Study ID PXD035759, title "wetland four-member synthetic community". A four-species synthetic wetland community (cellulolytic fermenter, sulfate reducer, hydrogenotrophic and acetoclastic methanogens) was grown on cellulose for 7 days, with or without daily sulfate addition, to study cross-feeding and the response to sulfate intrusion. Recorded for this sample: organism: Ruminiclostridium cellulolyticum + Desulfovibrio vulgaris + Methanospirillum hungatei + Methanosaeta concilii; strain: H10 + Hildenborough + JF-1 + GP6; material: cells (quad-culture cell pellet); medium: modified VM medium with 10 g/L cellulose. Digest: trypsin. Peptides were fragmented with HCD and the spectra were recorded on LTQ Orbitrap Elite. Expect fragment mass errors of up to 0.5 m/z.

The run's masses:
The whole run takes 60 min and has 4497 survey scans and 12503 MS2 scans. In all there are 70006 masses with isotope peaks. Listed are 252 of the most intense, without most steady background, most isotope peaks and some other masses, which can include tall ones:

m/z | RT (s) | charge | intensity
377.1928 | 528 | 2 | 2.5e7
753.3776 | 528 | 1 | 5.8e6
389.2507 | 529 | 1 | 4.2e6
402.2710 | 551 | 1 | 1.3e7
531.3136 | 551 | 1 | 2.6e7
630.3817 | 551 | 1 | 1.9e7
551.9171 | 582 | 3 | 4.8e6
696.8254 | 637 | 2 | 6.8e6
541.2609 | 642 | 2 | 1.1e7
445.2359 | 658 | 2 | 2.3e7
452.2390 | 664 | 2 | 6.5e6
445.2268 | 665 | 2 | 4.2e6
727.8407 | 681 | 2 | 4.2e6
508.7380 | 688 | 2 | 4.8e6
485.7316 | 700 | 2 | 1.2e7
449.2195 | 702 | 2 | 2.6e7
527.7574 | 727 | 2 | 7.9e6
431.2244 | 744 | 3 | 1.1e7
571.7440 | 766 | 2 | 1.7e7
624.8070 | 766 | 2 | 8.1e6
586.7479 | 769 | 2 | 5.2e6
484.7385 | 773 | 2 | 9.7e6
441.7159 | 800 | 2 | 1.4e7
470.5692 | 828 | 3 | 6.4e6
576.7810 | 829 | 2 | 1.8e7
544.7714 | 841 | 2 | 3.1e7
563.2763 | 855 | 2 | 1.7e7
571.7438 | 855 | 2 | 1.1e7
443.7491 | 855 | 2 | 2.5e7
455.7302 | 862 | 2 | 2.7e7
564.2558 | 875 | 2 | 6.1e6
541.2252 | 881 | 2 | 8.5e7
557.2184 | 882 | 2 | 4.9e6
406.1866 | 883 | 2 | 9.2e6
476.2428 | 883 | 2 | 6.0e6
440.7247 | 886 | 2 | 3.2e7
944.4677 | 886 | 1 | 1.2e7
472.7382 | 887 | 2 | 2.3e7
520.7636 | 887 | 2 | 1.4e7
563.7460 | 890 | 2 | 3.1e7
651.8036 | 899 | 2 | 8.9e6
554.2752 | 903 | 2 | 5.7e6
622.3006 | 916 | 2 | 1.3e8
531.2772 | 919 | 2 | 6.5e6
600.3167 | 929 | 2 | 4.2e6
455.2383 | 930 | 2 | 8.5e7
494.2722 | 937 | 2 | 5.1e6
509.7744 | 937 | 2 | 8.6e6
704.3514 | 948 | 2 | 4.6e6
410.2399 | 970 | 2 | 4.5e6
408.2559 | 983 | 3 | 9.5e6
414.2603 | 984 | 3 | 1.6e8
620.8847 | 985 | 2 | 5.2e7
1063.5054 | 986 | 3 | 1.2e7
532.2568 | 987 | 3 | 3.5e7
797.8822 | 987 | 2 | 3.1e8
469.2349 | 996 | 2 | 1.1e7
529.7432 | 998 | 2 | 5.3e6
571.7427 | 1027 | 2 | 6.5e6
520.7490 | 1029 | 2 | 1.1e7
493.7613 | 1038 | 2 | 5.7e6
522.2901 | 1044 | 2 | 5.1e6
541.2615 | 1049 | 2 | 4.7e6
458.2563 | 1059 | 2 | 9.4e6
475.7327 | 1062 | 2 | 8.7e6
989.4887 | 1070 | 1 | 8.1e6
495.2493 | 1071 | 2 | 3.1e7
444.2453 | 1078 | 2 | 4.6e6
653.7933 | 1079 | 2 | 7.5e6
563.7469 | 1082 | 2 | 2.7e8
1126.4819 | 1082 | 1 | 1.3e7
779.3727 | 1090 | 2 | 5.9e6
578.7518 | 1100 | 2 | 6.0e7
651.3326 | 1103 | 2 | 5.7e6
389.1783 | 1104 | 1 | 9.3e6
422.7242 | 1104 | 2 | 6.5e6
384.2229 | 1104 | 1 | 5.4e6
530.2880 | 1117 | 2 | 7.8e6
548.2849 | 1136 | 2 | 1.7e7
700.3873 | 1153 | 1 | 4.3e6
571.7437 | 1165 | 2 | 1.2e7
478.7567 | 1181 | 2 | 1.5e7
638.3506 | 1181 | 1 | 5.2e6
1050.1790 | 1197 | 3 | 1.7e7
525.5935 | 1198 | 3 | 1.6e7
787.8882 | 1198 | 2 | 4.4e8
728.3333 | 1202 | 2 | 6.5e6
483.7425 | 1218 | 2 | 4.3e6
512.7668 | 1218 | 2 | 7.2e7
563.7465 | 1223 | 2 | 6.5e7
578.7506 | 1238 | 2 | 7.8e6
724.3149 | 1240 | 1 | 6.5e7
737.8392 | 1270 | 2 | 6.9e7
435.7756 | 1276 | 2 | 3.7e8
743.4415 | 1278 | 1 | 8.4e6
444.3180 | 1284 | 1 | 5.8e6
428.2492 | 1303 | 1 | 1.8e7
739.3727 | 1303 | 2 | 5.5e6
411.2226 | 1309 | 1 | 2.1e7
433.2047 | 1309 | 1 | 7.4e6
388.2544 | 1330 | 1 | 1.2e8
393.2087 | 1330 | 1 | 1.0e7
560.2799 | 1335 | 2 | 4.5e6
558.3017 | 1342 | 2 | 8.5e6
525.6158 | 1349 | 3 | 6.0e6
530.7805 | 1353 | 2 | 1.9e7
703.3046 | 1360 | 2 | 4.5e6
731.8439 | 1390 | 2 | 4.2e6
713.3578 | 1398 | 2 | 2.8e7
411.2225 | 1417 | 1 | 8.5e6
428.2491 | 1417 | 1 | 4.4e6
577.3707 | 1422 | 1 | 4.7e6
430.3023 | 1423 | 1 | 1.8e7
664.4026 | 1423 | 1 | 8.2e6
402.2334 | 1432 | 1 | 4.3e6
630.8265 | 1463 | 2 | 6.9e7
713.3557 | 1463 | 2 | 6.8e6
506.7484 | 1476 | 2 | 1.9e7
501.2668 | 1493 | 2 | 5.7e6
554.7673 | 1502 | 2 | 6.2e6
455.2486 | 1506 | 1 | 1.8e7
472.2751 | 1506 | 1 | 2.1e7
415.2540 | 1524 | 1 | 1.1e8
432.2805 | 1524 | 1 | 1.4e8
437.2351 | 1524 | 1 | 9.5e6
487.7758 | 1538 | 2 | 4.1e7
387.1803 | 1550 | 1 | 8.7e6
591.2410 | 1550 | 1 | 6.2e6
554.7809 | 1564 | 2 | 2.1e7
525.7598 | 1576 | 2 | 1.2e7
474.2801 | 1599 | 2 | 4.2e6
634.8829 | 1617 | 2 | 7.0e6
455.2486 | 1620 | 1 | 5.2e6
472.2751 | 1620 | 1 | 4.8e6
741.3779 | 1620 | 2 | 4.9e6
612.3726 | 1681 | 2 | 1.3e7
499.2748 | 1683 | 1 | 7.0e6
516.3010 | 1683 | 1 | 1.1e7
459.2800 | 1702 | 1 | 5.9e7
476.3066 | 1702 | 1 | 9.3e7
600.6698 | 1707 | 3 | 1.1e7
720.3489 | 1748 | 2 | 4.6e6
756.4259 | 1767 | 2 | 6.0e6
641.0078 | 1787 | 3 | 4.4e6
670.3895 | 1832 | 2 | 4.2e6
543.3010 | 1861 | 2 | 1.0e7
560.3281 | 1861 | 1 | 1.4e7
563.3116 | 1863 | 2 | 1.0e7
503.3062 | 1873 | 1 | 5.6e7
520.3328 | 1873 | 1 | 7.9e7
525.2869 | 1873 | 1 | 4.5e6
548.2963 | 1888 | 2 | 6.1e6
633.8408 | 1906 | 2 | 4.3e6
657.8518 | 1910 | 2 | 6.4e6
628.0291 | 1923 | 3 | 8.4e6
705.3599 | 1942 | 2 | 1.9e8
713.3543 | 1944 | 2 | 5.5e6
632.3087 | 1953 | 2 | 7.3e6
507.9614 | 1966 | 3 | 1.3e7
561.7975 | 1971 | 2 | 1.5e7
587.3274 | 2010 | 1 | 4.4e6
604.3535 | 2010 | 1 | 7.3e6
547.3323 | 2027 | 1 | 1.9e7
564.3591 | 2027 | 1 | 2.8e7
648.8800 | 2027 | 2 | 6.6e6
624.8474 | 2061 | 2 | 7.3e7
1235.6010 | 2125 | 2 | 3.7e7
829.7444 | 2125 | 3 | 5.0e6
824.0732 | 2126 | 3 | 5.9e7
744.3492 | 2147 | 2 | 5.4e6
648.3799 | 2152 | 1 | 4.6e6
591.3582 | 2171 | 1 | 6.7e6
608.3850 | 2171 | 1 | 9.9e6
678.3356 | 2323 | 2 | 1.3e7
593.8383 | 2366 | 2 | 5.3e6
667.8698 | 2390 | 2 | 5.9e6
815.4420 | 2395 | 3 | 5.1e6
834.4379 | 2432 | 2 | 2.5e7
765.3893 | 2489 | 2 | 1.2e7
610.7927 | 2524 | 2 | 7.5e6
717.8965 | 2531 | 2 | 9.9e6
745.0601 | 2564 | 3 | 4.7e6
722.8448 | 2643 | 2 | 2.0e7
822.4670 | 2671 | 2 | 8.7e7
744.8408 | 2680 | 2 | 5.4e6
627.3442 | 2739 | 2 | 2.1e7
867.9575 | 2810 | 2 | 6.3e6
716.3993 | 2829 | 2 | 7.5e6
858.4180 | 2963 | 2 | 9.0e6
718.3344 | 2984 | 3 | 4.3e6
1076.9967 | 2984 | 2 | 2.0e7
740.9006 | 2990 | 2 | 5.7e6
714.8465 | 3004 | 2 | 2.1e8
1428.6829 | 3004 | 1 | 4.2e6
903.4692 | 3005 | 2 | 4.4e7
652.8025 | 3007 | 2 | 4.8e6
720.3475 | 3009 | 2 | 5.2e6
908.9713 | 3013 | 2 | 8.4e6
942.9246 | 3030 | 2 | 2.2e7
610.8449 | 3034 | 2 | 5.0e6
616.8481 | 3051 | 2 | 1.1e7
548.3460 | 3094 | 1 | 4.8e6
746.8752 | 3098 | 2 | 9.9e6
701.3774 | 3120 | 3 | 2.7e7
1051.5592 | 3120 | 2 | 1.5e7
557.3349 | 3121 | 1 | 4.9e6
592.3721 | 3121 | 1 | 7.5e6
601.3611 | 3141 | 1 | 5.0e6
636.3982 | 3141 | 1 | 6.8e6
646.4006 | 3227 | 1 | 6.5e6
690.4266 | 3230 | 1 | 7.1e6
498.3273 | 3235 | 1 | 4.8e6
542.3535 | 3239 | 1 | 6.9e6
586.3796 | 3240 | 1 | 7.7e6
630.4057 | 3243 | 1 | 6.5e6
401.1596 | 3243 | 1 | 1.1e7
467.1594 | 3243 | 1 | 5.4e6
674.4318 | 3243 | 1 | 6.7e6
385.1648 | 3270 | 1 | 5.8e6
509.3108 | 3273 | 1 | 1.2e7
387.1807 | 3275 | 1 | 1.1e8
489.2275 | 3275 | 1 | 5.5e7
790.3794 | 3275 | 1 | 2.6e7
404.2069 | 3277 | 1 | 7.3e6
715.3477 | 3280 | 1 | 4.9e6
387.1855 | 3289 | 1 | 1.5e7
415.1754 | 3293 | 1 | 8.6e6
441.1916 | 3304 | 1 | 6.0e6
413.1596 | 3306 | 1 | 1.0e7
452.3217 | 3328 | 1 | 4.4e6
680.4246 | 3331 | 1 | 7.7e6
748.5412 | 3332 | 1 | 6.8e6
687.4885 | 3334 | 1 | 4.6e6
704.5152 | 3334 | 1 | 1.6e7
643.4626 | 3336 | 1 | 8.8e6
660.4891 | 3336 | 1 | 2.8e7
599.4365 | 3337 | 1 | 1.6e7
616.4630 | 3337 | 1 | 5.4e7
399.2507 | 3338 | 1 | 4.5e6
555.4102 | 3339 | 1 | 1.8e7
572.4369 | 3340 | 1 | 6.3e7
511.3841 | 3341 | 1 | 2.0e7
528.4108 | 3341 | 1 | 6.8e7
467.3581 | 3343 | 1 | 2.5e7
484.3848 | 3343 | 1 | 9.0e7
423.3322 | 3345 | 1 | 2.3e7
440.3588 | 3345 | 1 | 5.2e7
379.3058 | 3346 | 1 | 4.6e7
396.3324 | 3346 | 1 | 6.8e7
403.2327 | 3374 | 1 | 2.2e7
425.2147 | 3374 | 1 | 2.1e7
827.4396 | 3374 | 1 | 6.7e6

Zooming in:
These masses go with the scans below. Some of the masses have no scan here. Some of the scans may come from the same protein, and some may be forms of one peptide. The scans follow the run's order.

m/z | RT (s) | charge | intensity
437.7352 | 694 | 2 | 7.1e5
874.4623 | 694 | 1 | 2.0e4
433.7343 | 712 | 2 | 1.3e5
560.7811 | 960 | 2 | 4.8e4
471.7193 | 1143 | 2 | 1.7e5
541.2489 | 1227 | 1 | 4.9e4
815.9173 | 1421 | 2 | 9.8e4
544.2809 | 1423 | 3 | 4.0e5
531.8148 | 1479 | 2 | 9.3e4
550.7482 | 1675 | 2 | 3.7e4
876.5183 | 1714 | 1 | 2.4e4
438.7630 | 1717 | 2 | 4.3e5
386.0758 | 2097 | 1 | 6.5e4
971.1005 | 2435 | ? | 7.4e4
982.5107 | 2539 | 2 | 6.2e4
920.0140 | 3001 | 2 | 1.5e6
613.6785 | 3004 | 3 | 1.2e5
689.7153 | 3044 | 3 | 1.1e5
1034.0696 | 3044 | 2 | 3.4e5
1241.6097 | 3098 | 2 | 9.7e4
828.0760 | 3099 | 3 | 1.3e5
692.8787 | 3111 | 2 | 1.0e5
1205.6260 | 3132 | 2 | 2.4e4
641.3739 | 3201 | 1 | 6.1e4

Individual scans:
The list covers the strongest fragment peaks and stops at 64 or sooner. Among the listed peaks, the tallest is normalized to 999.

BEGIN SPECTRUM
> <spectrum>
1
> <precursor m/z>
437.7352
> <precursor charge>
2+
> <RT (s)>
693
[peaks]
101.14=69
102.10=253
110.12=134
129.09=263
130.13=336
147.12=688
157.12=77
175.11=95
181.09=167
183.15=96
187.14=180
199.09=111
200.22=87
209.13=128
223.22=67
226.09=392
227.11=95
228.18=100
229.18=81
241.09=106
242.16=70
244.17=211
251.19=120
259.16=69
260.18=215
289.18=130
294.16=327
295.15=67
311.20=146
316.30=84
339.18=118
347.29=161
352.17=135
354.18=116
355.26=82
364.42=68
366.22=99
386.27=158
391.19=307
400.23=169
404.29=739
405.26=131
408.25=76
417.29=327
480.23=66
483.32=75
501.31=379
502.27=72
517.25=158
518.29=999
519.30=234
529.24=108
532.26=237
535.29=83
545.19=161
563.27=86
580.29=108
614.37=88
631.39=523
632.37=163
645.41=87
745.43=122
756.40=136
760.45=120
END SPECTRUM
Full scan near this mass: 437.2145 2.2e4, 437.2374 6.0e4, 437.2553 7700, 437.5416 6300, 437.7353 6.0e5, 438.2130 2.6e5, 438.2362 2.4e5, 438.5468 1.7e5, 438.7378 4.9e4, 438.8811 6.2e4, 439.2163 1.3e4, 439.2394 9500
Annotation:
m/z 147.12: y1 +K
m/z 260.18: y2 +I
m/z 347.29: y3 +S
m/z 404.29: y4 +G
m/z 518.29: y5 +N
m/z 631.39: y6 +L
m/z 316.30: y6^2+
m/z 745.43: y7 +N
m/z 244.17: b2 +EN
m/z 129.09: y1-18
m/z 130.13: y1-17
m/z 386.27: y4-18
m/z 501.31: y5-17
m/z 614.37: y6-17
m/z 364.42: y7-18^2+
m/z 226.09: b2-18
m/z 339.18: b3-18
m/z 102.10: a1
m/z 405.26: y4 isotope
m/z 502.27: y5-17 isotope
m/z 519.30: y5 isotope
m/z 632.37: y6 isotope
Call: ENLNGSIK - very strong, 99%

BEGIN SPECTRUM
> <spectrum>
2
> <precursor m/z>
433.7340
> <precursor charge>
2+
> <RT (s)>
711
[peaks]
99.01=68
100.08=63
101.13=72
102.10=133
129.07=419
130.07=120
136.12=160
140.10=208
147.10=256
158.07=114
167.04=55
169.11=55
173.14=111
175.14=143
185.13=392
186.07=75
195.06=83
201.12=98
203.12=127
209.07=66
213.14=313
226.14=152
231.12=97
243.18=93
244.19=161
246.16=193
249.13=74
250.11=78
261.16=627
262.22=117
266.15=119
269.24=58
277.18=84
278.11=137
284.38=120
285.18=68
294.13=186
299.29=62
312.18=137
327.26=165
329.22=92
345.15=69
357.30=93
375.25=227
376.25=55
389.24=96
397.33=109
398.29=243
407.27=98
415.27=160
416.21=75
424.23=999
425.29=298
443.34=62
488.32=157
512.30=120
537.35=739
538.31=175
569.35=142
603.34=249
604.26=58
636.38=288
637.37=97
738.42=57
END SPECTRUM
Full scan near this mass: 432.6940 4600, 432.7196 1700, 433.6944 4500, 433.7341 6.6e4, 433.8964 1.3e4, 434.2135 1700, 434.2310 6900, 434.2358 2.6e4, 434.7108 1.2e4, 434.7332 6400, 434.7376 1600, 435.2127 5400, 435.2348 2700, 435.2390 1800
Annotation:
m/z 147.10: y1 +K
m/z 261.16: y2 +N
m/z 424.23: y3 +Y
m/z 537.35: y4 +I
m/z 269.24: y4^2+
m/z 636.38: y5 +V
m/z 231.12: b2 +ET
m/z 443.34: b4 +VI
m/z 129.07: y1-18
m/z 243.18: y2-18
m/z 213.14: b2-18
m/z 312.18: b3-18
m/z 102.10: a1
m/z 203.12: a2
m/z 415.27: a4
m/z 136.12: imm(Y)
m/z 538.31: y4 isotope
m/z 637.37: y5 isotope
Call: ETVIYNK - very strong, 99%

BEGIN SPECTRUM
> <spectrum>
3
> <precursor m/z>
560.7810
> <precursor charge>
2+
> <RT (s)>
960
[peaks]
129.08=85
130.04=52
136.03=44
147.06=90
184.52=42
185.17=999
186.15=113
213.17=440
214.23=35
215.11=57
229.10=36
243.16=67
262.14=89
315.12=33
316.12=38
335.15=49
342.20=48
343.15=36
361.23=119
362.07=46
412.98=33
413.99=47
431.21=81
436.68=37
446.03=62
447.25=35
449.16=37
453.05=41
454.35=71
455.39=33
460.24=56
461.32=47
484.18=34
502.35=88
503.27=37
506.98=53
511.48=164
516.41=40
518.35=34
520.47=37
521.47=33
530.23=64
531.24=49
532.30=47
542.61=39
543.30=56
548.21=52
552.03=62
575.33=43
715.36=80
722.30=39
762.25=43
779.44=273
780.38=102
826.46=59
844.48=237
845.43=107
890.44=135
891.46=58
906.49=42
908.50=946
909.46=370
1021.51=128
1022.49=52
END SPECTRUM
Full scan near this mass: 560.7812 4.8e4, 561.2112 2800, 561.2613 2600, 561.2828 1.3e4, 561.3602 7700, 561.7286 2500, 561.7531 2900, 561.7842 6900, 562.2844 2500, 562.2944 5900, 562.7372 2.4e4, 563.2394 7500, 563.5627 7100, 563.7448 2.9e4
Annotation:
m/z 147.06: y1 +K
m/z 262.14: y2 +D
m/z 361.23: y3 +V
m/z 460.24: y4 +V
m/z 575.33: y5 +D
m/z 722.30: y6 +M(+15.99)
m/z 779.44: y7 +G
m/z 908.50: y8 +E
m/z 1021.51: y9 +I
m/z 511.48: y9^2+
m/z 213.17: b2 +VI
m/z 342.20: b3 +E
m/z 129.08: y1-18
m/z 762.25: y7-17
m/z 890.44: y8-18
m/z 502.35: y9-18^2+
m/z 185.17: a2
m/z 780.38: y7 isotope
m/z 909.46: y8 isotope
m/z 1022.49: y9 isotope
Call: VIEGM(+15.99)DVVDK - very strong, 99%

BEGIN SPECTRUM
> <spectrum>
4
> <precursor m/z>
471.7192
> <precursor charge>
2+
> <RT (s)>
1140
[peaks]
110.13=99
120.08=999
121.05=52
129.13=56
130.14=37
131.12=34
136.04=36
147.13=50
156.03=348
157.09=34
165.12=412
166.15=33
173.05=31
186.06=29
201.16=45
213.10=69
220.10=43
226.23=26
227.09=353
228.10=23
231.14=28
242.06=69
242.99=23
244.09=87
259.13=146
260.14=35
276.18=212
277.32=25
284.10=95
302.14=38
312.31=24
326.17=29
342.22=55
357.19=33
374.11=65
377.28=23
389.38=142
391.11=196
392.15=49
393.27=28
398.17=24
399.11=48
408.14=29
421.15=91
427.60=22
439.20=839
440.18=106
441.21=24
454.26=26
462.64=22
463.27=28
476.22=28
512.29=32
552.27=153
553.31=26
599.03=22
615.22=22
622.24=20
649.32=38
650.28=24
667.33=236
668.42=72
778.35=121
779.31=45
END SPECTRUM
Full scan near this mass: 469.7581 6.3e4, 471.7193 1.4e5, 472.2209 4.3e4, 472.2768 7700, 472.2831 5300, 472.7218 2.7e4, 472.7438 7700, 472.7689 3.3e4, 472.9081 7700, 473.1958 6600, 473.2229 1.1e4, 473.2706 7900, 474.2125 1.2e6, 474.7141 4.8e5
Annotation:
m/z 156.03: y1 +H
m/z 227.09: y2 +A
m/z 342.22: y3 +D
m/z 439.20: y4 +P
m/z 552.27: y5 +I
m/z 667.33: y6 +D
m/z 276.18: b2 +FQ
m/z 391.11: b3 +D
m/z 421.15: y4-18
m/z 649.32: y6-18
m/z 778.35: y7-17
m/z 389.38: y7-18^2+
m/z 259.13: b2-17
m/z 374.11: b3-17
m/z 476.22: a4
m/z 110.13: imm(H)
m/z 392.15: b3 isotope
m/z 440.18: y4 isotope
m/z 553.31: y5 isotope
m/z 668.42: y6 isotope
m/z 779.31: y7-17 isotope
Call: FQDIPDAH - very strong, 99%

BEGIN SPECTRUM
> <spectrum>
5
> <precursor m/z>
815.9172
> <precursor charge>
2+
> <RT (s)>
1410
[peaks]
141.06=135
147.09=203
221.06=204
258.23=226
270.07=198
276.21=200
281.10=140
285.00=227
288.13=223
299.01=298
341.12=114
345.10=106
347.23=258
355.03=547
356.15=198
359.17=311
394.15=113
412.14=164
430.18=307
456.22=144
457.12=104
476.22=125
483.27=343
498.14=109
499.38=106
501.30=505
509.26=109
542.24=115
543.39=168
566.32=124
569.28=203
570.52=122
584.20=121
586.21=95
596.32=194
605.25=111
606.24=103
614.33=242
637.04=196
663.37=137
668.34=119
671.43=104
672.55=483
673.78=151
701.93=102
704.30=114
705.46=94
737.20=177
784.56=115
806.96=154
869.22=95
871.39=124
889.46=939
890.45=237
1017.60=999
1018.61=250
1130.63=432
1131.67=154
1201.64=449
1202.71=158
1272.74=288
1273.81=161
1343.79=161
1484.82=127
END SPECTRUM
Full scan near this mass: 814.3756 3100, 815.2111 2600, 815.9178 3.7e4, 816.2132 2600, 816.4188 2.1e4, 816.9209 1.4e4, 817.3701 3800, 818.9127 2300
Annotation:
m/z 147.09: y1 +K
m/z 276.21: y2 +E
m/z 347.23: y3 +A
m/z 476.22: y4 +E
m/z 605.25: y5 +E
m/z 704.30: y6 +V
m/z 889.46: y8 +GQ
m/z 1017.60: y9 +K
m/z 509.26: y9^2+
m/z 1130.63: y10 +I
m/z 1201.64: y11 +A
m/z 1272.74: y12 +A
m/z 637.04: y12^2+
m/z 1343.79: y13 +A
m/z 672.55: y13^2+
m/z 737.20: y14^2+ +E
m/z 288.13: b3 +GTE
m/z 359.17: b4 +A
m/z 430.18: b5 +A
m/z 501.30: b6 +A
m/z 614.33: b7 +I
m/z 1484.82: b15
m/z 258.23: y2-18
m/z 871.39: y8-18
m/z 141.06: b2-18
m/z 270.07: b3-18
m/z 341.12: b4-18
m/z 412.14: b5-18
m/z 483.27: b6-18
m/z 596.32: b7-18
m/z 806.96: prec-18^2+
m/z 890.45: y8 isotope
m/z 1018.61: y9 isotope
m/z 1131.67: y10 isotope
m/z 1202.71: y11 isotope
m/z 1273.81: y12 isotope
Call: GTEAAAIKGQVEEAEK - very strong, 99%

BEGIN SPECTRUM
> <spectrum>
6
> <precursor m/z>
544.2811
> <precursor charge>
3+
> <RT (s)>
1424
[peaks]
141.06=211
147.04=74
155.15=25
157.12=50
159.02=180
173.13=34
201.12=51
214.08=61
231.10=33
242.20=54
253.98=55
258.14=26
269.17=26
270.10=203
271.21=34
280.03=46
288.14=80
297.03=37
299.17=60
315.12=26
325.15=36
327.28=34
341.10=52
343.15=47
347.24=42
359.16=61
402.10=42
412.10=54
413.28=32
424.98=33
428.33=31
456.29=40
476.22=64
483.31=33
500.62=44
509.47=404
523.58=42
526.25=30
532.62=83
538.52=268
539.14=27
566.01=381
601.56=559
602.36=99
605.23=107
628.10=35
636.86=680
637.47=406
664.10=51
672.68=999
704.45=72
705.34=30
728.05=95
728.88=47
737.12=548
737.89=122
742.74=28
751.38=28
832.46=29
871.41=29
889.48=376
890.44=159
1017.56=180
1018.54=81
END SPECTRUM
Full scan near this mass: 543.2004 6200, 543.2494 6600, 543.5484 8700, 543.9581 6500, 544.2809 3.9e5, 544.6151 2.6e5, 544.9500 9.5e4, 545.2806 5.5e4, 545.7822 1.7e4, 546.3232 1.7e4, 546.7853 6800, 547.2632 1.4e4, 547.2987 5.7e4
Same neutral mass as scan 5, in a different charge state and at about the same time. Shared peaks include scan 5's y5, y6, y8, y9, y9^2+, y12^2+, y13^2+ and y14^2+.
Annotation:
m/z 147.04: y1 +K
m/z 347.24: y3 +AE
m/z 476.22: y4 +E
m/z 605.23: y5 +E
m/z 704.45: y6 +V
m/z 832.46: y7 +Q
m/z 889.48: y8 +G
m/z 1017.56: y9 +K
m/z 509.47: y9^2+
m/z 566.01: y10^2+ +I
m/z 601.56: y11^2+ +A
m/z 636.86: y12^2+ +A
m/z 672.68: y13^2+ +A
m/z 737.12: y14^2+ +E
m/z 159.02: b2 +GT
m/z 288.14: b3 +E
m/z 359.16: b4 +A
m/z 258.14: y2-18
m/z 728.05: y14-18^2+
m/z 141.06: b2-18
m/z 270.10: b3-18
m/z 483.31: b6-18
m/z 538.52: prec-18^3+
m/z 705.34: y6 isotope
m/z 890.44: y8 isotope
m/z 1018.54: y9 isotope
Call: GTEAAAIKGQVEEAEK - very strong, 99%

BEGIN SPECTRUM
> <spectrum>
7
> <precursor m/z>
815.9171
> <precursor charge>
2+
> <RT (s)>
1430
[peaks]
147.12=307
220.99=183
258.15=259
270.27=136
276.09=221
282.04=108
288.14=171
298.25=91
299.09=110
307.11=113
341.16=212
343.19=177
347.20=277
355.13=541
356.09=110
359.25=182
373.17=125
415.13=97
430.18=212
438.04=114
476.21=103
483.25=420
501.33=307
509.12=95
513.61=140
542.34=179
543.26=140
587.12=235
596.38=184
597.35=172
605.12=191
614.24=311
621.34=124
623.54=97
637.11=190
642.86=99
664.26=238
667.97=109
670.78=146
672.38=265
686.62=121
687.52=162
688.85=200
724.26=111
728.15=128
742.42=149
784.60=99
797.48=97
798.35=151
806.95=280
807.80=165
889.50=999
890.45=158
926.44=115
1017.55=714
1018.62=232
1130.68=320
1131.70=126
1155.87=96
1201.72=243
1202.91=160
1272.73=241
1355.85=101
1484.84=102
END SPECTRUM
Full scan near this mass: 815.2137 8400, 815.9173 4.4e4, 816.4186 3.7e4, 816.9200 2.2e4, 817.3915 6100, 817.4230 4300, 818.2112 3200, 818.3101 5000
Same precursor as scan 5 and at about the same time. Recurring here: scan 5's y5, y8, y9, y10, y11, y12, y12^2+ and y13^2+.
Annotation:
m/z 147.12: y1 +K
m/z 276.09: y2 +E
m/z 347.20: y3 +A
m/z 476.21: y4 +E
m/z 605.12: y5 +E
m/z 889.50: y8 +GQV
m/z 1017.55: y9 +K
m/z 1130.68: y10 +I
m/z 1201.72: y11 +A
m/z 1272.73: y12 +A
m/z 637.11: y12^2+
m/z 672.38: y13^2+ +A
m/z 288.14: b3 +GTE
m/z 359.25: b4 +A
m/z 430.18: b5 +A
m/z 501.33: b6 +A
m/z 614.24: b7 +I
m/z 742.42: b8 +K
m/z 1355.85: b14
m/z 1484.84: b15 +E
m/z 258.15: y2-18
m/z 270.27: b3-18
m/z 341.16: b4-18
m/z 483.25: b6-18
m/z 596.38: b7-18
m/z 806.95: prec-18^2+
m/z 890.45: y8 isotope
m/z 1018.62: y9 isotope
m/z 1131.70: y10 isotope
m/z 1202.91: y11 isotope
Call: GTEAAAIKGQVEEAEK - very strong, 99%

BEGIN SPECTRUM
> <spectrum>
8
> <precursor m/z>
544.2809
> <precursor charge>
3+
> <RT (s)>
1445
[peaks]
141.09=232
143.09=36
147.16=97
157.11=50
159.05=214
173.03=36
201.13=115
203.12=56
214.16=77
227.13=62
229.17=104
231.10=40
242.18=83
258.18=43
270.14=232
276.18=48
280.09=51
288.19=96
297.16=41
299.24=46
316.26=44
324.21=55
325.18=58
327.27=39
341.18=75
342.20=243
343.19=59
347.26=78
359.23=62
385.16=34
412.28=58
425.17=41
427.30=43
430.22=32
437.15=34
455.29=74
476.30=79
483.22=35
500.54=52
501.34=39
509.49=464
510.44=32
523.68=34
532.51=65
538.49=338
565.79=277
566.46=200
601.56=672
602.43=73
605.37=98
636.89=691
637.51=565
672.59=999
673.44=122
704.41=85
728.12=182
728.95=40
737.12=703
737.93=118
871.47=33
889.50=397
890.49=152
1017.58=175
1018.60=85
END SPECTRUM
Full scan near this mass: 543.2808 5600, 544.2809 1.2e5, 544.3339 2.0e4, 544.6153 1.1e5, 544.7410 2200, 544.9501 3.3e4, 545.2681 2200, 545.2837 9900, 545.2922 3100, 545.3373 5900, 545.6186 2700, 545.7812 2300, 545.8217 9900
Same precursor as scan 6 and at about the same time. Shared peaks include scan 6's y8, y9, y9^2+, y10^2+, y11^2+, y12^2+, y13^2+ and y14^2+.
Annotation:
m/z 147.16: y1 +K
m/z 276.18: y2 +E
m/z 347.26: y3 +A
m/z 476.30: y4 +E
m/z 605.37: y5 +E
m/z 704.41: y6 +V
m/z 889.50: y8 +GQ
m/z 1017.58: y9 +K
m/z 509.49: y9^2+
m/z 565.79: y10^2+ +I
m/z 601.56: y11^2+ +A
m/z 636.89: y12^2+ +A
m/z 672.59: y13^2+ +A
m/z 737.12: y14^2+ +E
m/z 159.05: b2 +GT
m/z 288.19: b3 +E
m/z 359.23: b4 +A
m/z 430.22: b5 +A
m/z 258.18: y2-18
m/z 871.47: y8-18
m/z 728.12: y14-18^2+
m/z 141.09: b2-18
m/z 270.14: b3-18
m/z 341.18: b4-18
m/z 342.20: b4-17
m/z 412.28: b5-18
m/z 483.22: b6-18
m/z 538.49: prec-18^3+
m/z 890.49: y8 isotope
m/z 1018.60: y9 isotope
Call: GTEAAAIKGQVEEAEK - very strong, 99%

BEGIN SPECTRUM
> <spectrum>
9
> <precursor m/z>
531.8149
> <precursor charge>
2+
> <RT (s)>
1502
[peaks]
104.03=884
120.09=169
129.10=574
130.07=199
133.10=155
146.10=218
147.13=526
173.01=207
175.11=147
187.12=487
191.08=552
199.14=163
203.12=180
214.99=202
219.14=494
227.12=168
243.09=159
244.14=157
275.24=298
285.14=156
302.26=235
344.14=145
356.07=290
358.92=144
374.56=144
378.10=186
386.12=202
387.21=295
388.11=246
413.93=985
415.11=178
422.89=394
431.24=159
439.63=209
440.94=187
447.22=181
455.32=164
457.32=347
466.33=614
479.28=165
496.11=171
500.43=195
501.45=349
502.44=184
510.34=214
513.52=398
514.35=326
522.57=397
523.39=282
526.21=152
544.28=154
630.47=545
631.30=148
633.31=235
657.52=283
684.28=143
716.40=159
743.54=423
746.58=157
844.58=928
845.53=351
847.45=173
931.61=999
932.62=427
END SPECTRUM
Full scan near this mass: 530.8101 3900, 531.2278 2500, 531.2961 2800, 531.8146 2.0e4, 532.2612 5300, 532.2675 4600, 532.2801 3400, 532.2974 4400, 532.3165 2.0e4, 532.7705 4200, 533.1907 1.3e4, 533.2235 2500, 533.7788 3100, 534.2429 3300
Annotation:
m/z 147.13: y1 +K
m/z 275.24: y2 +K
m/z 501.45: y4 +LL
m/z 630.47: y5 +E
m/z 743.54: y6 +I
m/z 844.58: y7 +T
m/z 422.89: y7^2+
m/z 931.61: y8 +S
m/z 466.33: y8^2+
m/z 219.14: b2 +MS
m/z 129.10: y1-18
m/z 544.28: b5-18
m/z 191.08: a2
m/z 522.57: prec-18^2+
m/z 631.30: y5 isotope
m/z 845.53: y7 isotope
m/z 932.62: y8 isotope
Call: MSTIELLKK - very strong, 99%

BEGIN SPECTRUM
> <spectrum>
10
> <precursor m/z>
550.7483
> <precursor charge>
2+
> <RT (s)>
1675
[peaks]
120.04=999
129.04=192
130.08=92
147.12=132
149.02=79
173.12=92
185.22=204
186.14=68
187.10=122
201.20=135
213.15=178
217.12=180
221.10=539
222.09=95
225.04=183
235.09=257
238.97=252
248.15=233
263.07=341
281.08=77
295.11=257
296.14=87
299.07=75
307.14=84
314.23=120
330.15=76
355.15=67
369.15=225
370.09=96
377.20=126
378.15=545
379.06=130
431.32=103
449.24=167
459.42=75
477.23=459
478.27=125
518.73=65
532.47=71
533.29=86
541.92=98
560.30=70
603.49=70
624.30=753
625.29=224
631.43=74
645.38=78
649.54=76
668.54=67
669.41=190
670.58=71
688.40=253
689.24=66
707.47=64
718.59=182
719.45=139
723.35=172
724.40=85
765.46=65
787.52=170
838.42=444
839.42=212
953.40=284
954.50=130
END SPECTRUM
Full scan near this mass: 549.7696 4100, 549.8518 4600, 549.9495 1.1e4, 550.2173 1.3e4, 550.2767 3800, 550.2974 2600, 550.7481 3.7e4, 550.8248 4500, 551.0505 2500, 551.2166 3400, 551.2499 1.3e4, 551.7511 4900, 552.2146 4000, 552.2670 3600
Annotation:
m/z 147.12: y1 +K
m/z 248.15: y2 +T
m/z 624.30: y6
m/z 723.35: y7 +V
m/z 838.42: y8 +D
m/z 953.40: y9 +D
m/z 263.07: b2 +FD
m/z 378.15: b3 +D
m/z 129.04: y1-18
m/z 235.09: a2
m/z 449.24: a4
m/z 477.23: y5 or b4
m/z 541.92: prec-18^2+
m/z 379.06: b3 isotope
m/z 625.29: y6 isotope
m/z 724.40: y7 isotope
m/z 839.42: y8 isotope
m/z 954.50: y9 isotope
Call: FDDVFGGDTK - very strong, 99%

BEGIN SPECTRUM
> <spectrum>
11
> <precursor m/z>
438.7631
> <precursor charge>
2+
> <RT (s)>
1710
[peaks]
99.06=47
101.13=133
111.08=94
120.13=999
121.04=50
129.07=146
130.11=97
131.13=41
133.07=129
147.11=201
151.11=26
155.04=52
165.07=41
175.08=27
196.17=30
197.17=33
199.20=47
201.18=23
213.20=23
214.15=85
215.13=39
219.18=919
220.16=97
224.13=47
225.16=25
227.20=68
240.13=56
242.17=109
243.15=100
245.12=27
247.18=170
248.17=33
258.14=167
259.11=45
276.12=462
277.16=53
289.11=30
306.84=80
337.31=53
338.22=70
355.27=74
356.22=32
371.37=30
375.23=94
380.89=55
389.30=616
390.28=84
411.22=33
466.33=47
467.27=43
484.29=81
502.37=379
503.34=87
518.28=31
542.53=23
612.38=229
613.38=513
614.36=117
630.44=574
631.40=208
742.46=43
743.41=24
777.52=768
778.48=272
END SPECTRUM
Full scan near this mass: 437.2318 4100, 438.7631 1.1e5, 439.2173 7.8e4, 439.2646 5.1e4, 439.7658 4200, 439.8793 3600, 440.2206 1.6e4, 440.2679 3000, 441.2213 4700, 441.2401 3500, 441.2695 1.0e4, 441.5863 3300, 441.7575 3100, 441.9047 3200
Annotation:
m/z 147.11: y1 +K
m/z 276.12: y2 +E
m/z 389.30: y3 +L
m/z 502.37: y4 +I
m/z 630.44: y5 +Q
m/z 777.52: y6 +F
m/z 247.18: b2 +VF
m/z 375.23: b3 +Q
m/z 129.07: y1-18
m/z 258.14: y2-18
m/z 484.29: y4-18
m/z 612.38: y5-18
m/z 613.38: y5-17
m/z 306.84: y5-18^2+
m/z 219.18: a2
m/z 120.13: imm(F)
m/z 390.28: y3 isotope
m/z 503.34: y4 isotope
m/z 614.36: y5-17 isotope
m/z 631.40: y5 isotope
m/z 778.48: y6 isotope
Call: VFQILEK - very strong, 99%

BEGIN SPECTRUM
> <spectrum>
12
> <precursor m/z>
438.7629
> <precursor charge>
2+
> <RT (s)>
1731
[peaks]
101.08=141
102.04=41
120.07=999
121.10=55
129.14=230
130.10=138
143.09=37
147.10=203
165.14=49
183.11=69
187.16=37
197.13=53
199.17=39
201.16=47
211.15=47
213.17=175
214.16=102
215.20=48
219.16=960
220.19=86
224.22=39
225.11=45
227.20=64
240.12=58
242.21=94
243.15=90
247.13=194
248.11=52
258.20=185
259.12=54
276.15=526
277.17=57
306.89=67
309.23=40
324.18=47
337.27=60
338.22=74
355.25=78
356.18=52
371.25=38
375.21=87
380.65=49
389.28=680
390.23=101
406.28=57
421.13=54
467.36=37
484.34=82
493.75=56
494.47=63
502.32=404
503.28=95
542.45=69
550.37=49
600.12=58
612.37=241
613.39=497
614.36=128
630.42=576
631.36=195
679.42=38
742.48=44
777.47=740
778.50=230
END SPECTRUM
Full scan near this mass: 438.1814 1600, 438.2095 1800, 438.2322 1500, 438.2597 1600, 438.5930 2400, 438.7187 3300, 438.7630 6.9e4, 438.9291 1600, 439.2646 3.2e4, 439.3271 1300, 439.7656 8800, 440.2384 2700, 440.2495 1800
The same precursor as scan 11 and at about the same time. Shared peaks include that scan's b2, b3, y1, y2, y3, y4, y5 and y6.
Annotation:
m/z 147.10: y1 +K
m/z 276.15: y2 +E
m/z 389.28: y3 +L
m/z 502.32: y4 +I
m/z 630.42: y5 +Q
m/z 777.47: y6 +F
m/z 247.13: b2 +VF
m/z 375.21: b3 +Q
m/z 129.14: y1-18
m/z 258.20: y2-18
m/z 371.25: y3-18
m/z 484.34: y4-18
m/z 612.37: y5-18
m/z 613.39: y5-17
m/z 219.16: a2
m/z 120.07: imm(F)
m/z 390.23: y3 isotope
m/z 503.28: y4 isotope
m/z 614.36: y5-17 isotope
m/z 631.36: y5 isotope
m/z 778.50: y6 isotope
Call: VFQILEK - very strong, 99%

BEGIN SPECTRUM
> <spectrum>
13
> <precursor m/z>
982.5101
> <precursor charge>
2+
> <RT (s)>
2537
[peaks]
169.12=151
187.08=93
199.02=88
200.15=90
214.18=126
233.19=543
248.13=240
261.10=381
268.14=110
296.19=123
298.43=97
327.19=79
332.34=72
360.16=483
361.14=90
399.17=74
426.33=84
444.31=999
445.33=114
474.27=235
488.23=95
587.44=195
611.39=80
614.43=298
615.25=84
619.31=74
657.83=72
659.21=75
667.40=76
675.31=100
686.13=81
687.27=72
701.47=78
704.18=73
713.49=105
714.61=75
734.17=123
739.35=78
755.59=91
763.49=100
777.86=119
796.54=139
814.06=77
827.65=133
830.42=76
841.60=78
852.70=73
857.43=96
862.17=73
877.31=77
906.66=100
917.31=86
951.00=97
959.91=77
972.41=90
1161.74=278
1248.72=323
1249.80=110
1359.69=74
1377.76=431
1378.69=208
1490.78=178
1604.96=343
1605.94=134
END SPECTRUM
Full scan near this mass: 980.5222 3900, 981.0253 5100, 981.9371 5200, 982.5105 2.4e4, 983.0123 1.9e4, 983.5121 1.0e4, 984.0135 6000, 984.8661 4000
Annotation:
m/z 248.13: y2 +TK
m/z 444.31: y4 +PV
m/z 614.43: y6 +GL
m/z 713.49: y7 +V
m/z 827.65: y8 +N
m/z 1161.74: y11 +GNY
m/z 1248.72: y12 +S
m/z 1377.76: y13 +E
m/z 1490.78: y14 +I
m/z 1604.96: y15 +N
m/z 852.70: y16^2+ +V
m/z 261.10: b2 +M(+15.99)I
m/z 360.16: b3 +V
m/z 474.27: b4 +N
m/z 587.44: b5 +I
m/z 426.33: y4-18
m/z 1359.69: y13-18
m/z 233.19: a2
m/z 332.34: a3
m/z 361.14: b3 isotope
m/z 445.33: y4 isotope
m/z 615.25: y6 isotope
m/z 1249.80: y12 isotope
m/z 1378.69: y13 isotope
m/z 1605.94: y15 isotope
Call: M(+15.99)IVNIESGNYNVGLPVTK - very strong, 99%

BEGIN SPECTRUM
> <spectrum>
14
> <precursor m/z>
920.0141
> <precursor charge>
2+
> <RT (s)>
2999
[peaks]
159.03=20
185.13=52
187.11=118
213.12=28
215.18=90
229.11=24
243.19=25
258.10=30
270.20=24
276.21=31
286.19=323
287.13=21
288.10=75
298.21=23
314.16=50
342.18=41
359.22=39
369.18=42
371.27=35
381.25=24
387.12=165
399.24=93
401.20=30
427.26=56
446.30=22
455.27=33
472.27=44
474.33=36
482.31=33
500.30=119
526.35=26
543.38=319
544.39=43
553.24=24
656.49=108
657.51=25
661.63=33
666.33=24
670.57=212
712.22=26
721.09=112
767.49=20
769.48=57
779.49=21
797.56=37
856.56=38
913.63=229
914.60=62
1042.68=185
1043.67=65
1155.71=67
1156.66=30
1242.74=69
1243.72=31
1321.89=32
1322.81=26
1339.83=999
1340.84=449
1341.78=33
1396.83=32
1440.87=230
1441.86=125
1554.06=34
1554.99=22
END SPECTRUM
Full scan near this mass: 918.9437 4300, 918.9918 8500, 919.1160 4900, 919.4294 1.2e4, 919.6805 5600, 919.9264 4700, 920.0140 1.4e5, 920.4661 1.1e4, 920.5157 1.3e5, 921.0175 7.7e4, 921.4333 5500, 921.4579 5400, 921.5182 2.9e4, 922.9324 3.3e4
Annotation:
m/z 276.21: y2 +TR
m/z 446.30: y4 +GI
m/z 543.38: y5 +P
m/z 656.49: y6 +L
m/z 856.56: y8 +SI
m/z 913.63: y9 +G
m/z 1042.68: y10 +E
m/z 1242.74: y12 +SL
m/z 1339.83: y13 +P
m/z 670.57: y13^2+
m/z 1440.87: y14 +T
m/z 721.09: y14^2+
m/z 1554.06: y15 +I
m/z 187.11: b2 +GE
m/z 286.19: b3 +V
m/z 399.24: b4 +I
m/z 500.30: b5 +T
m/z 797.56: b8 +PSL
m/z 526.35: y5-17
m/z 1321.89: y13-18
m/z 381.25: b4-18
m/z 482.31: b5-18
m/z 666.33: b7-18
m/z 779.49: b8-18
m/z 159.03: a2
m/z 472.27: a5
m/z 544.39: y5 isotope
m/z 657.51: y6 isotope
m/z 914.60: y9 isotope
m/z 1043.67: y10 isotope
m/z 1243.72: y12 isotope
m/z 1340.84: y13 isotope
m/z 1441.86: y14 isotope
m/z 1554.99: y15 isotope
Call: GEVITPSLEGSILPGITR - very strong, 99%

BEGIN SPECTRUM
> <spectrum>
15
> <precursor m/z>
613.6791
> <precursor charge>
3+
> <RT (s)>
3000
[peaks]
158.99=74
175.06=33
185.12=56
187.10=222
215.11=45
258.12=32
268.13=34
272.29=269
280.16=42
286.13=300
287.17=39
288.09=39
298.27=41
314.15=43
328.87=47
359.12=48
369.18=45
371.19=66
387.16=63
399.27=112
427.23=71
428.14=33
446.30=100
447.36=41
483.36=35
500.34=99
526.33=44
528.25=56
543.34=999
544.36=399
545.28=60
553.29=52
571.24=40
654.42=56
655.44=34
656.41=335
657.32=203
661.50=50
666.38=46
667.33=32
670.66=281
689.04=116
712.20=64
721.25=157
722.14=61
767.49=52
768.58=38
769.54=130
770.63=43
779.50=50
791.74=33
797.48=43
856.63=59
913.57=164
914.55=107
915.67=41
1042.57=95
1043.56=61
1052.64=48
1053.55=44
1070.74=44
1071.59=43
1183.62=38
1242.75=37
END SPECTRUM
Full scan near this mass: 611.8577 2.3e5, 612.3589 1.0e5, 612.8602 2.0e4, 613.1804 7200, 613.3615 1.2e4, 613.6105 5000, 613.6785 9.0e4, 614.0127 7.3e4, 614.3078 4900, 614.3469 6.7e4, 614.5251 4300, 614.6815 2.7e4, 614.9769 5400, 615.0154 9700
Same neutral mass as scan 14, in a different charge state and at about the same time. Shared peaks include scan 14's y5, y6, y8, y9, y10, y12, y13^2+ and y14^2+.
Annotation:
m/z 175.06: y1 +R
m/z 446.30: y4 +GIT
m/z 543.34: y5 +P
m/z 272.29: y5^2+
m/z 656.41: y6 +L
m/z 769.54: y7 +I
m/z 856.63: y8 +S
m/z 913.57: y9 +G
m/z 1042.57: y10 +E
m/z 1242.75: y12 +SL
m/z 670.66: y13^2+ +P
m/z 721.25: y14^2+ +T
m/z 187.10: b2 +GE
m/z 286.13: b3 +V
m/z 399.27: b4 +I
m/z 500.34: b5 +T
m/z 797.48: b8 +PSL
m/z 1183.62: b12
m/z 526.33: y5-17
m/z 268.13: b3-18
m/z 666.38: b7-18
m/z 779.50: b8-18
m/z 447.36: y4 isotope
m/z 544.36: y5 isotope
m/z 770.63: y7 isotope
m/z 914.55: y9 isotope
m/z 1043.56: y10 isotope
Call: GEVITPSLEGSILPGITR - very strong, 99%

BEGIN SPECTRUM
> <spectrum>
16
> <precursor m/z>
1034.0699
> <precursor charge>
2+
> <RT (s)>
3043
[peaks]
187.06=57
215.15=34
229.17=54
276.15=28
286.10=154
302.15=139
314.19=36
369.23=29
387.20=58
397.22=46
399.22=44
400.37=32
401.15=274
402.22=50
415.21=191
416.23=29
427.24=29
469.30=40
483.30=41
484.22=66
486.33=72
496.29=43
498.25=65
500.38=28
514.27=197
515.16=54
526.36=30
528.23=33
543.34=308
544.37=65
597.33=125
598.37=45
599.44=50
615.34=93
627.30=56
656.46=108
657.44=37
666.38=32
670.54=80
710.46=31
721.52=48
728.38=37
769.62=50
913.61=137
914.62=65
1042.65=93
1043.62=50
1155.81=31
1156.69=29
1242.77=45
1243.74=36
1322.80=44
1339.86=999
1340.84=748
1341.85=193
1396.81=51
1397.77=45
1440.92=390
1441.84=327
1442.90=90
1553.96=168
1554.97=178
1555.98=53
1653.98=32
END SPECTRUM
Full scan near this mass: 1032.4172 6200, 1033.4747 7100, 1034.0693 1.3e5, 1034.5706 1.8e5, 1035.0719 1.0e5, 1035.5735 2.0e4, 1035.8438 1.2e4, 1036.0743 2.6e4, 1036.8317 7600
Against scan 15, the neutral mass is about 228.11 Da heavier. The peaks in common include that scan's y5, y6, y7, y9, y10, y12 and y13^2+. Moved by the same mass: scan 15's b2 to 415.21 (b4 here), b3 to 514.27 (b5 here), b4 to 627.30 (b6 here), b5 to 728.38 (b7 here).
Annotation:
m/z 276.15: y2 +TR
m/z 543.34: y5 +PGI
m/z 656.46: y6 +L
m/z 769.62: y7 +I
m/z 913.61: y9 +GS
m/z 1042.65: y10 +E
m/z 1155.81: y11 +L
m/z 1242.77: y12 +S
m/z 1339.86: y13 +P
m/z 670.54: y13^2+
m/z 1440.92: y14 +T
m/z 1553.96: y15 +I
m/z 229.17: b2 +ID
m/z 286.10: b3 +G
m/z 415.21: b4 +E
m/z 514.27: b5 +V
m/z 627.30: b6 +I
m/z 728.38: b7 +T
m/z 526.36: y5-17
m/z 1322.80: y13-17
m/z 397.22: b4-18
m/z 496.29: b5-18
m/z 710.46: b7-18
m/z 387.20: a4
m/z 486.33: a5
m/z 599.44: a6
m/z 416.23: b4 isotope
m/z 515.16: b5 isotope
m/z 544.37: y5 isotope
m/z 657.44: y6 isotope
m/z 914.62: y9 isotope
m/z 1043.62: y10 isotope
m/z 1243.74: y12 isotope
m/z 1340.84: y13 isotope
m/z 1441.84: y14 isotope
m/z 1554.97: y15 isotope
Call: IDGEVITPSLEGSILPGITR - very strong, 98%

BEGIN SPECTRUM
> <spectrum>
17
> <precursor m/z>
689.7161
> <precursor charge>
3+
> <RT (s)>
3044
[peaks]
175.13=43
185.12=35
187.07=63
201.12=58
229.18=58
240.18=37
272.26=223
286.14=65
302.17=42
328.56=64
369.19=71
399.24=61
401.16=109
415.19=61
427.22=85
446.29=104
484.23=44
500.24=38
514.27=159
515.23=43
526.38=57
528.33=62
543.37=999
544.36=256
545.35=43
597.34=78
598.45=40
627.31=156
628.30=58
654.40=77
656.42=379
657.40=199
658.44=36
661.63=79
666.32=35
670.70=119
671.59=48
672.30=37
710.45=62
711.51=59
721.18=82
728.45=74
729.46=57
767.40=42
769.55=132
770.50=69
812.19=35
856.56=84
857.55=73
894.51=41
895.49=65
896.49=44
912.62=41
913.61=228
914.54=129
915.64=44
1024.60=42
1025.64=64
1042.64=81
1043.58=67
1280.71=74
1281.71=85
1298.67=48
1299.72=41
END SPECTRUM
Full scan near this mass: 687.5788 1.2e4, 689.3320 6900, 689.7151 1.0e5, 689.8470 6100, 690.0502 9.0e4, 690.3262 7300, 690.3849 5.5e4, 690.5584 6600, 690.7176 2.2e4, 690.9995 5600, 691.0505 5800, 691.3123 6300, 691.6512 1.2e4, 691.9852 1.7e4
The same neutral mass as scan 16, at another charge and at about the same time. The peaks in common include that scan's b6, b7, y5, y6, y7, y9, y10 and y13^2+.
Annotation:
m/z 175.13: y1 +R
m/z 446.29: y4 +GIT
m/z 543.37: y5 +P
m/z 272.26: y5^2+
m/z 656.42: y6 +L
m/z 769.55: y7 +I
m/z 856.56: y8 +S
m/z 913.61: y9 +G
m/z 1042.64: y10 +E
m/z 670.70: y13^2+ +PSL
m/z 721.18: y14^2+ +T
m/z 229.18: b2 +ID
m/z 286.14: b3 +G
m/z 415.19: b4 +E
m/z 514.27: b5 +V
m/z 627.31: b6 +I
m/z 728.45: b7 +T
m/z 912.62: b9 +PS
m/z 1298.67: b13
m/z 526.38: y5-17
m/z 1024.60: y10-18
m/z 710.45: b7-18
m/z 894.51: b9-18
m/z 597.34: b12-18^2+
m/z 1280.71: b13-18
m/z 201.12: a2
m/z 515.23: b5 isotope
m/z 544.36: y5 isotope
m/z 628.30: b6 isotope
m/z 657.40: y6 isotope
m/z 770.50: y7 isotope
m/z 914.54: y9 isotope
m/z 1043.58: y10 isotope
m/z 1299.72: b13 isotope
Call: IDGEVITPSLEGSILPGITR - very strong, 99%

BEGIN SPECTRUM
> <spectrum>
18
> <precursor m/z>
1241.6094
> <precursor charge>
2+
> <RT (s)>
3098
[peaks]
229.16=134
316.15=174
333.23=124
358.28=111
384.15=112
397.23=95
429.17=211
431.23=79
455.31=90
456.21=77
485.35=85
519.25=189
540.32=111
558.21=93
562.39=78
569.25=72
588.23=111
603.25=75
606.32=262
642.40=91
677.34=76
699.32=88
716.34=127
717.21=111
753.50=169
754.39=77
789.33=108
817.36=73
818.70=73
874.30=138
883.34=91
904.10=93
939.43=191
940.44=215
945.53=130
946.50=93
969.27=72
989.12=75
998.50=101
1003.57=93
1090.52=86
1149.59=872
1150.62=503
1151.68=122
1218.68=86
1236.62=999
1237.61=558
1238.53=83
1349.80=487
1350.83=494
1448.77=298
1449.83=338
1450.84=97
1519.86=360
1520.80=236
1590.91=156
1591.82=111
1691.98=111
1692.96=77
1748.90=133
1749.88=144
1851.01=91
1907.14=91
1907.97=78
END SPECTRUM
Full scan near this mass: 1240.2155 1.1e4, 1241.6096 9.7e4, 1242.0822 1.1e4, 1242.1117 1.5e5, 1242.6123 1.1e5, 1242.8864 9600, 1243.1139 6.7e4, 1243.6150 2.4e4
Annotation:
m/z 333.23: y3 +GEK
m/z 519.25: y4 +W
m/z 606.32: y5 +S
m/z 753.50: y6 +F
m/z 939.43: y8 +GE
m/z 1149.59: y10 +PI
m/z 1236.62: y11 +S
m/z 1349.80: y12 +I
m/z 1448.77: y13 +V
m/z 1519.86: y14 +A
m/z 1590.91: y15 +A
m/z 1691.98: y16 +T
m/z 1748.90: y17 +G
m/z 1907.14: y19 +GT
m/z 229.16: b2 +LD
m/z 358.28: b3 +E
m/z 429.17: b4 +A
m/z 316.15: y3-17
m/z 588.23: y5-18
m/z 558.21: b5-18
m/z 716.34: b7-18
m/z 945.53: b10-18
m/z 1218.68: a13 or y11-18
m/z 754.39: y6 isotope
m/z 946.50: b10-18 isotope
m/z 1150.62: y10 isotope
m/z 1237.61: y11 isotope
m/z 1350.83: y12 isotope
m/z 1449.83: y13 isotope
m/z 1520.80: y14 isotope
m/z 1591.82: y15 isotope
m/z 1692.96: y16 isotope
m/z 1749.88: y17 isotope
m/z 1907.97: y19 isotope
Call: LDEAFGTGTAAVISPIGEFSWGEK - very strong, 99%

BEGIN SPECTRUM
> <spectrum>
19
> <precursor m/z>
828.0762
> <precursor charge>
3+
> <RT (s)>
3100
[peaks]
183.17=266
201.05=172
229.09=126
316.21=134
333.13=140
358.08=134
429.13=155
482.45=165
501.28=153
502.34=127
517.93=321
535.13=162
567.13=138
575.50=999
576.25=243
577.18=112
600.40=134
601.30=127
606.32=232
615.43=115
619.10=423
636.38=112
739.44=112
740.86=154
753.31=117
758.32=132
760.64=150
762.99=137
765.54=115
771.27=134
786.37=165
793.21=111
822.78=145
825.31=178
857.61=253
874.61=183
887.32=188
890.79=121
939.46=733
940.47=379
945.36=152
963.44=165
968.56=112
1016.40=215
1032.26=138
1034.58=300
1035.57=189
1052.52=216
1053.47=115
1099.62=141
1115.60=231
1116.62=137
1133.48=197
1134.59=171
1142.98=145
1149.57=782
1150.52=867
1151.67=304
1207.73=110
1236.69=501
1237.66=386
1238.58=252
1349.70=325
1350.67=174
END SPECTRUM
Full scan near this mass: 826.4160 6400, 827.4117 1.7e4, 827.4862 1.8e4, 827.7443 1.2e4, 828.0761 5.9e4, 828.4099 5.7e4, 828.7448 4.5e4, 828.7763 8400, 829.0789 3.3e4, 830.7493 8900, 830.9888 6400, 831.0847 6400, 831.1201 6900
The same neutral mass as scan 18, at another charge and at about the same time. Recurring here: scan 18's b4, y3, y5, y6, y8, y10, y11 and y12.
Annotation:
m/z 333.13: y3 +GEK
m/z 606.32: y5 +SW
m/z 753.31: y6 +F
m/z 939.46: y8 +GE
m/z 1052.52: y9 +I
m/z 1149.57: y10 +P
m/z 575.50: y10^2+
m/z 1236.69: y11 +S
m/z 619.10: y11^2+
m/z 1349.70: y12 +I
m/z 760.64: y14^2+ +AV
m/z 229.09: b2 +LD
m/z 358.08: b3 +E
m/z 429.13: b4 +A
m/z 963.44: b10
m/z 1034.58: b11 +A
m/z 517.93: b11^2+
m/z 1133.48: b12 +V
m/z 316.21: y3-17
m/z 501.28: y4-18
m/z 1016.40: b11-18
m/z 1115.60: b12-18
m/z 201.05: a2
m/z 940.47: y8 isotope
m/z 1035.57: b11 isotope
m/z 1053.47: y9 isotope
m/z 1116.62: b12-18 isotope
m/z 1134.59: b12 isotope
m/z 1237.66: y11 isotope
m/z 1350.67: y12 isotope
Call: LDEAFGTGTAAVISPIGEFSWGEK - very strong, 99%

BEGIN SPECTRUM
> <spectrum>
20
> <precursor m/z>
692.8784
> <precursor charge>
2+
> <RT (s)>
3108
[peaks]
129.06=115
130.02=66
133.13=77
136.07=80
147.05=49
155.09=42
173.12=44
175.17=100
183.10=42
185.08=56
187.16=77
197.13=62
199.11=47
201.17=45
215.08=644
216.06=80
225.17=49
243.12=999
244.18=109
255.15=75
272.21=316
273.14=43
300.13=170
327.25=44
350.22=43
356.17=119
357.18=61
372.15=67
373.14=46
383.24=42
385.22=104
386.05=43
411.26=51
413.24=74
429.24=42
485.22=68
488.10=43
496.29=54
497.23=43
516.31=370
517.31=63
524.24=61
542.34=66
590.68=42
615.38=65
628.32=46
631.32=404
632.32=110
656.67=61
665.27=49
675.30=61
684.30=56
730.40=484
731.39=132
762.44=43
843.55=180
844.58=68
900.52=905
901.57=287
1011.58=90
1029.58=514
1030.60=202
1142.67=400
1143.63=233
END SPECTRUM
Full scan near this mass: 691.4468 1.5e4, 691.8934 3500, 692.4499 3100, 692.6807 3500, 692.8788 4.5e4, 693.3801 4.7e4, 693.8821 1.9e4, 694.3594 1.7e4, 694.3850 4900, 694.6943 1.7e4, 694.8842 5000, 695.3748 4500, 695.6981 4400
Annotation:
m/z 175.17: y1 +R
m/z 272.21: y2 +P
m/z 385.22: y3 +I
m/z 516.31: y4 +M
m/z 631.32: y5 +D
m/z 730.40: y6 +V
m/z 843.55: y7 +L
m/z 900.52: y8 +G
m/z 1029.58: y9 +E
m/z 1142.67: y10 +L
m/z 243.12: b2 +LE
m/z 356.17: b3 +L
m/z 485.22: b4 +E
m/z 542.34: b5 +G
m/z 255.15: y2-17
m/z 1011.58: y9-18
m/z 225.17: b2-18
m/z 524.24: b5-18
m/z 215.08: a2
m/z 517.31: y4 isotope
m/z 632.32: y5 isotope
m/z 731.39: y6 isotope
m/z 844.58: y7 isotope
m/z 901.57: y8 isotope
m/z 1030.60: y9 isotope
m/z 1143.63: y10 isotope
Call: LELEGLVDMIPR - very strong, 99%

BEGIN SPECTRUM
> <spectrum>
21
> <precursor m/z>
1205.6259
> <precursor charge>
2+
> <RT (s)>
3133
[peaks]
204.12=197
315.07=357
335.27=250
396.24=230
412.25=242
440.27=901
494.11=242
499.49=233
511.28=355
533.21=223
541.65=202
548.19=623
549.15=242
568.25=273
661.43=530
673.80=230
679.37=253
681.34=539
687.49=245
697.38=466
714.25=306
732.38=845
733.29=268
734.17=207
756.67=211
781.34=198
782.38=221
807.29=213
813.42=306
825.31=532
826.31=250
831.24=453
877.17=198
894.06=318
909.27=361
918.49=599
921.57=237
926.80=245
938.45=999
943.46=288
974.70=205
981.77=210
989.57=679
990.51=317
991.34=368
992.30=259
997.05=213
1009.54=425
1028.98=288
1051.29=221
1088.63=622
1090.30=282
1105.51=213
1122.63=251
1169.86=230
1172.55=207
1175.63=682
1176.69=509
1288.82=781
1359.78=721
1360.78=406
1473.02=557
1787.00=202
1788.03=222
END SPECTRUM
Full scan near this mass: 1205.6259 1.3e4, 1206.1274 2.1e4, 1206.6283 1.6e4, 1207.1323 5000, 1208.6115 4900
Annotation: -
Call: unknown

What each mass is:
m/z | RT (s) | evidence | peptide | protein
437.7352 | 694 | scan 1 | ENLNGSIK | Transcriptional regulator, GntR family (B8I3T4)
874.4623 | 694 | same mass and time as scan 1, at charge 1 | ENLNGSIK | Transcriptional regulator, GntR family (B8I3T4)
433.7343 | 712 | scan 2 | ETVIYNK | Uncharacterized protein (B8I232)
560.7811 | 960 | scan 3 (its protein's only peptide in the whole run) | VIEGM(+15.99)DVVDK | ppiA (rests on one peptide)
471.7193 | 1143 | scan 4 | FQDIPDAH | Radical SAM domain protein (B8I9E7)
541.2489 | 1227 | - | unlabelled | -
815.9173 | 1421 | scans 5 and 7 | GTEAAAIKGQVEEAEK | Radical SAM domain protein (B8I9E7)
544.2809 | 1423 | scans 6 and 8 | GTEAAAIKGQVEEAEK | Radical SAM domain protein (B8I9E7)
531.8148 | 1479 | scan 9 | MSTIELLKK | Branched-chain-amino-acid aminotransferase (B8I382)
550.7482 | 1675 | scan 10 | FDDVFGGDTK | Radical SAM domain protein (B8I9E7)
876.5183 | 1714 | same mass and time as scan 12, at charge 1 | VFQILEK | Uncharacterized protein (B8I232)
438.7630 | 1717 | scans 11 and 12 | VFQILEK | Uncharacterized protein (B8I232)
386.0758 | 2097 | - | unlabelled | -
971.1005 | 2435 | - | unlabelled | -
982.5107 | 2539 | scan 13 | M(+15.99)IVNIESGNYNVGLPVTK | Hexokinase (B8I0V5)
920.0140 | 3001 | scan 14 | GEVITPSLEGSILPGITR | Branched-chain-amino-acid aminotransferase (B8I382)
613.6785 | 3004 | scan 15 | GEVITPSLEGSILPGITR | Branched-chain-amino-acid aminotransferase (B8I382)
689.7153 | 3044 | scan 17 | IDGEVITPSLEGSILPGITR | Branched-chain-amino-acid aminotransferase (B8I382)
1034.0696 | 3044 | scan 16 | IDGEVITPSLEGSILPGITR | Branched-chain-amino-acid aminotransferase (B8I382)
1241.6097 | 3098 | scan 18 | LDEAFGTGTAAVISPIGEFSWGEK | Branched-chain-amino-acid aminotransferase (B8I382)
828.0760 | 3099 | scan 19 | LDEAFGTGTAAVISPIGEFSWGEK | Branched-chain-amino-acid aminotransferase (B8I382)
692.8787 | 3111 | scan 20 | LELEGLVDMIPR | Transcriptional regulator, GntR family (B8I3T4)
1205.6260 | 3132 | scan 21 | unlabelled | -
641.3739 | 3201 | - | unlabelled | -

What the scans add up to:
- Scans 1 and 20: 2 peptides of Transcriptional regulator, GntR family (Ccel_0023, B8I3T4). These scans cover residues 62-73 and 130-137 of its 228 residues.
- Scans 2, 11 and 12: 2 peptides of Uncharacterized protein (Ccel_1506, B8I232). These scans cover residues 177-183 and 418-424 of its 436 residues.
- Scans 4, 5, 6, 7, 8 and 10: 3 peptides of Radical SAM domain protein (Ccel_1045, B8I9E7). These scans cover residues 104-121 and 322-337 of its 416 residues.
- Scans 9, 14, 15, 16, 17, 18 and 19: 4 peptides of Branched-chain-amino-acid aminotransferase (Ccel_1877, B8I382). These scans cover residues 242-270 and 294-317 of its 356 residues.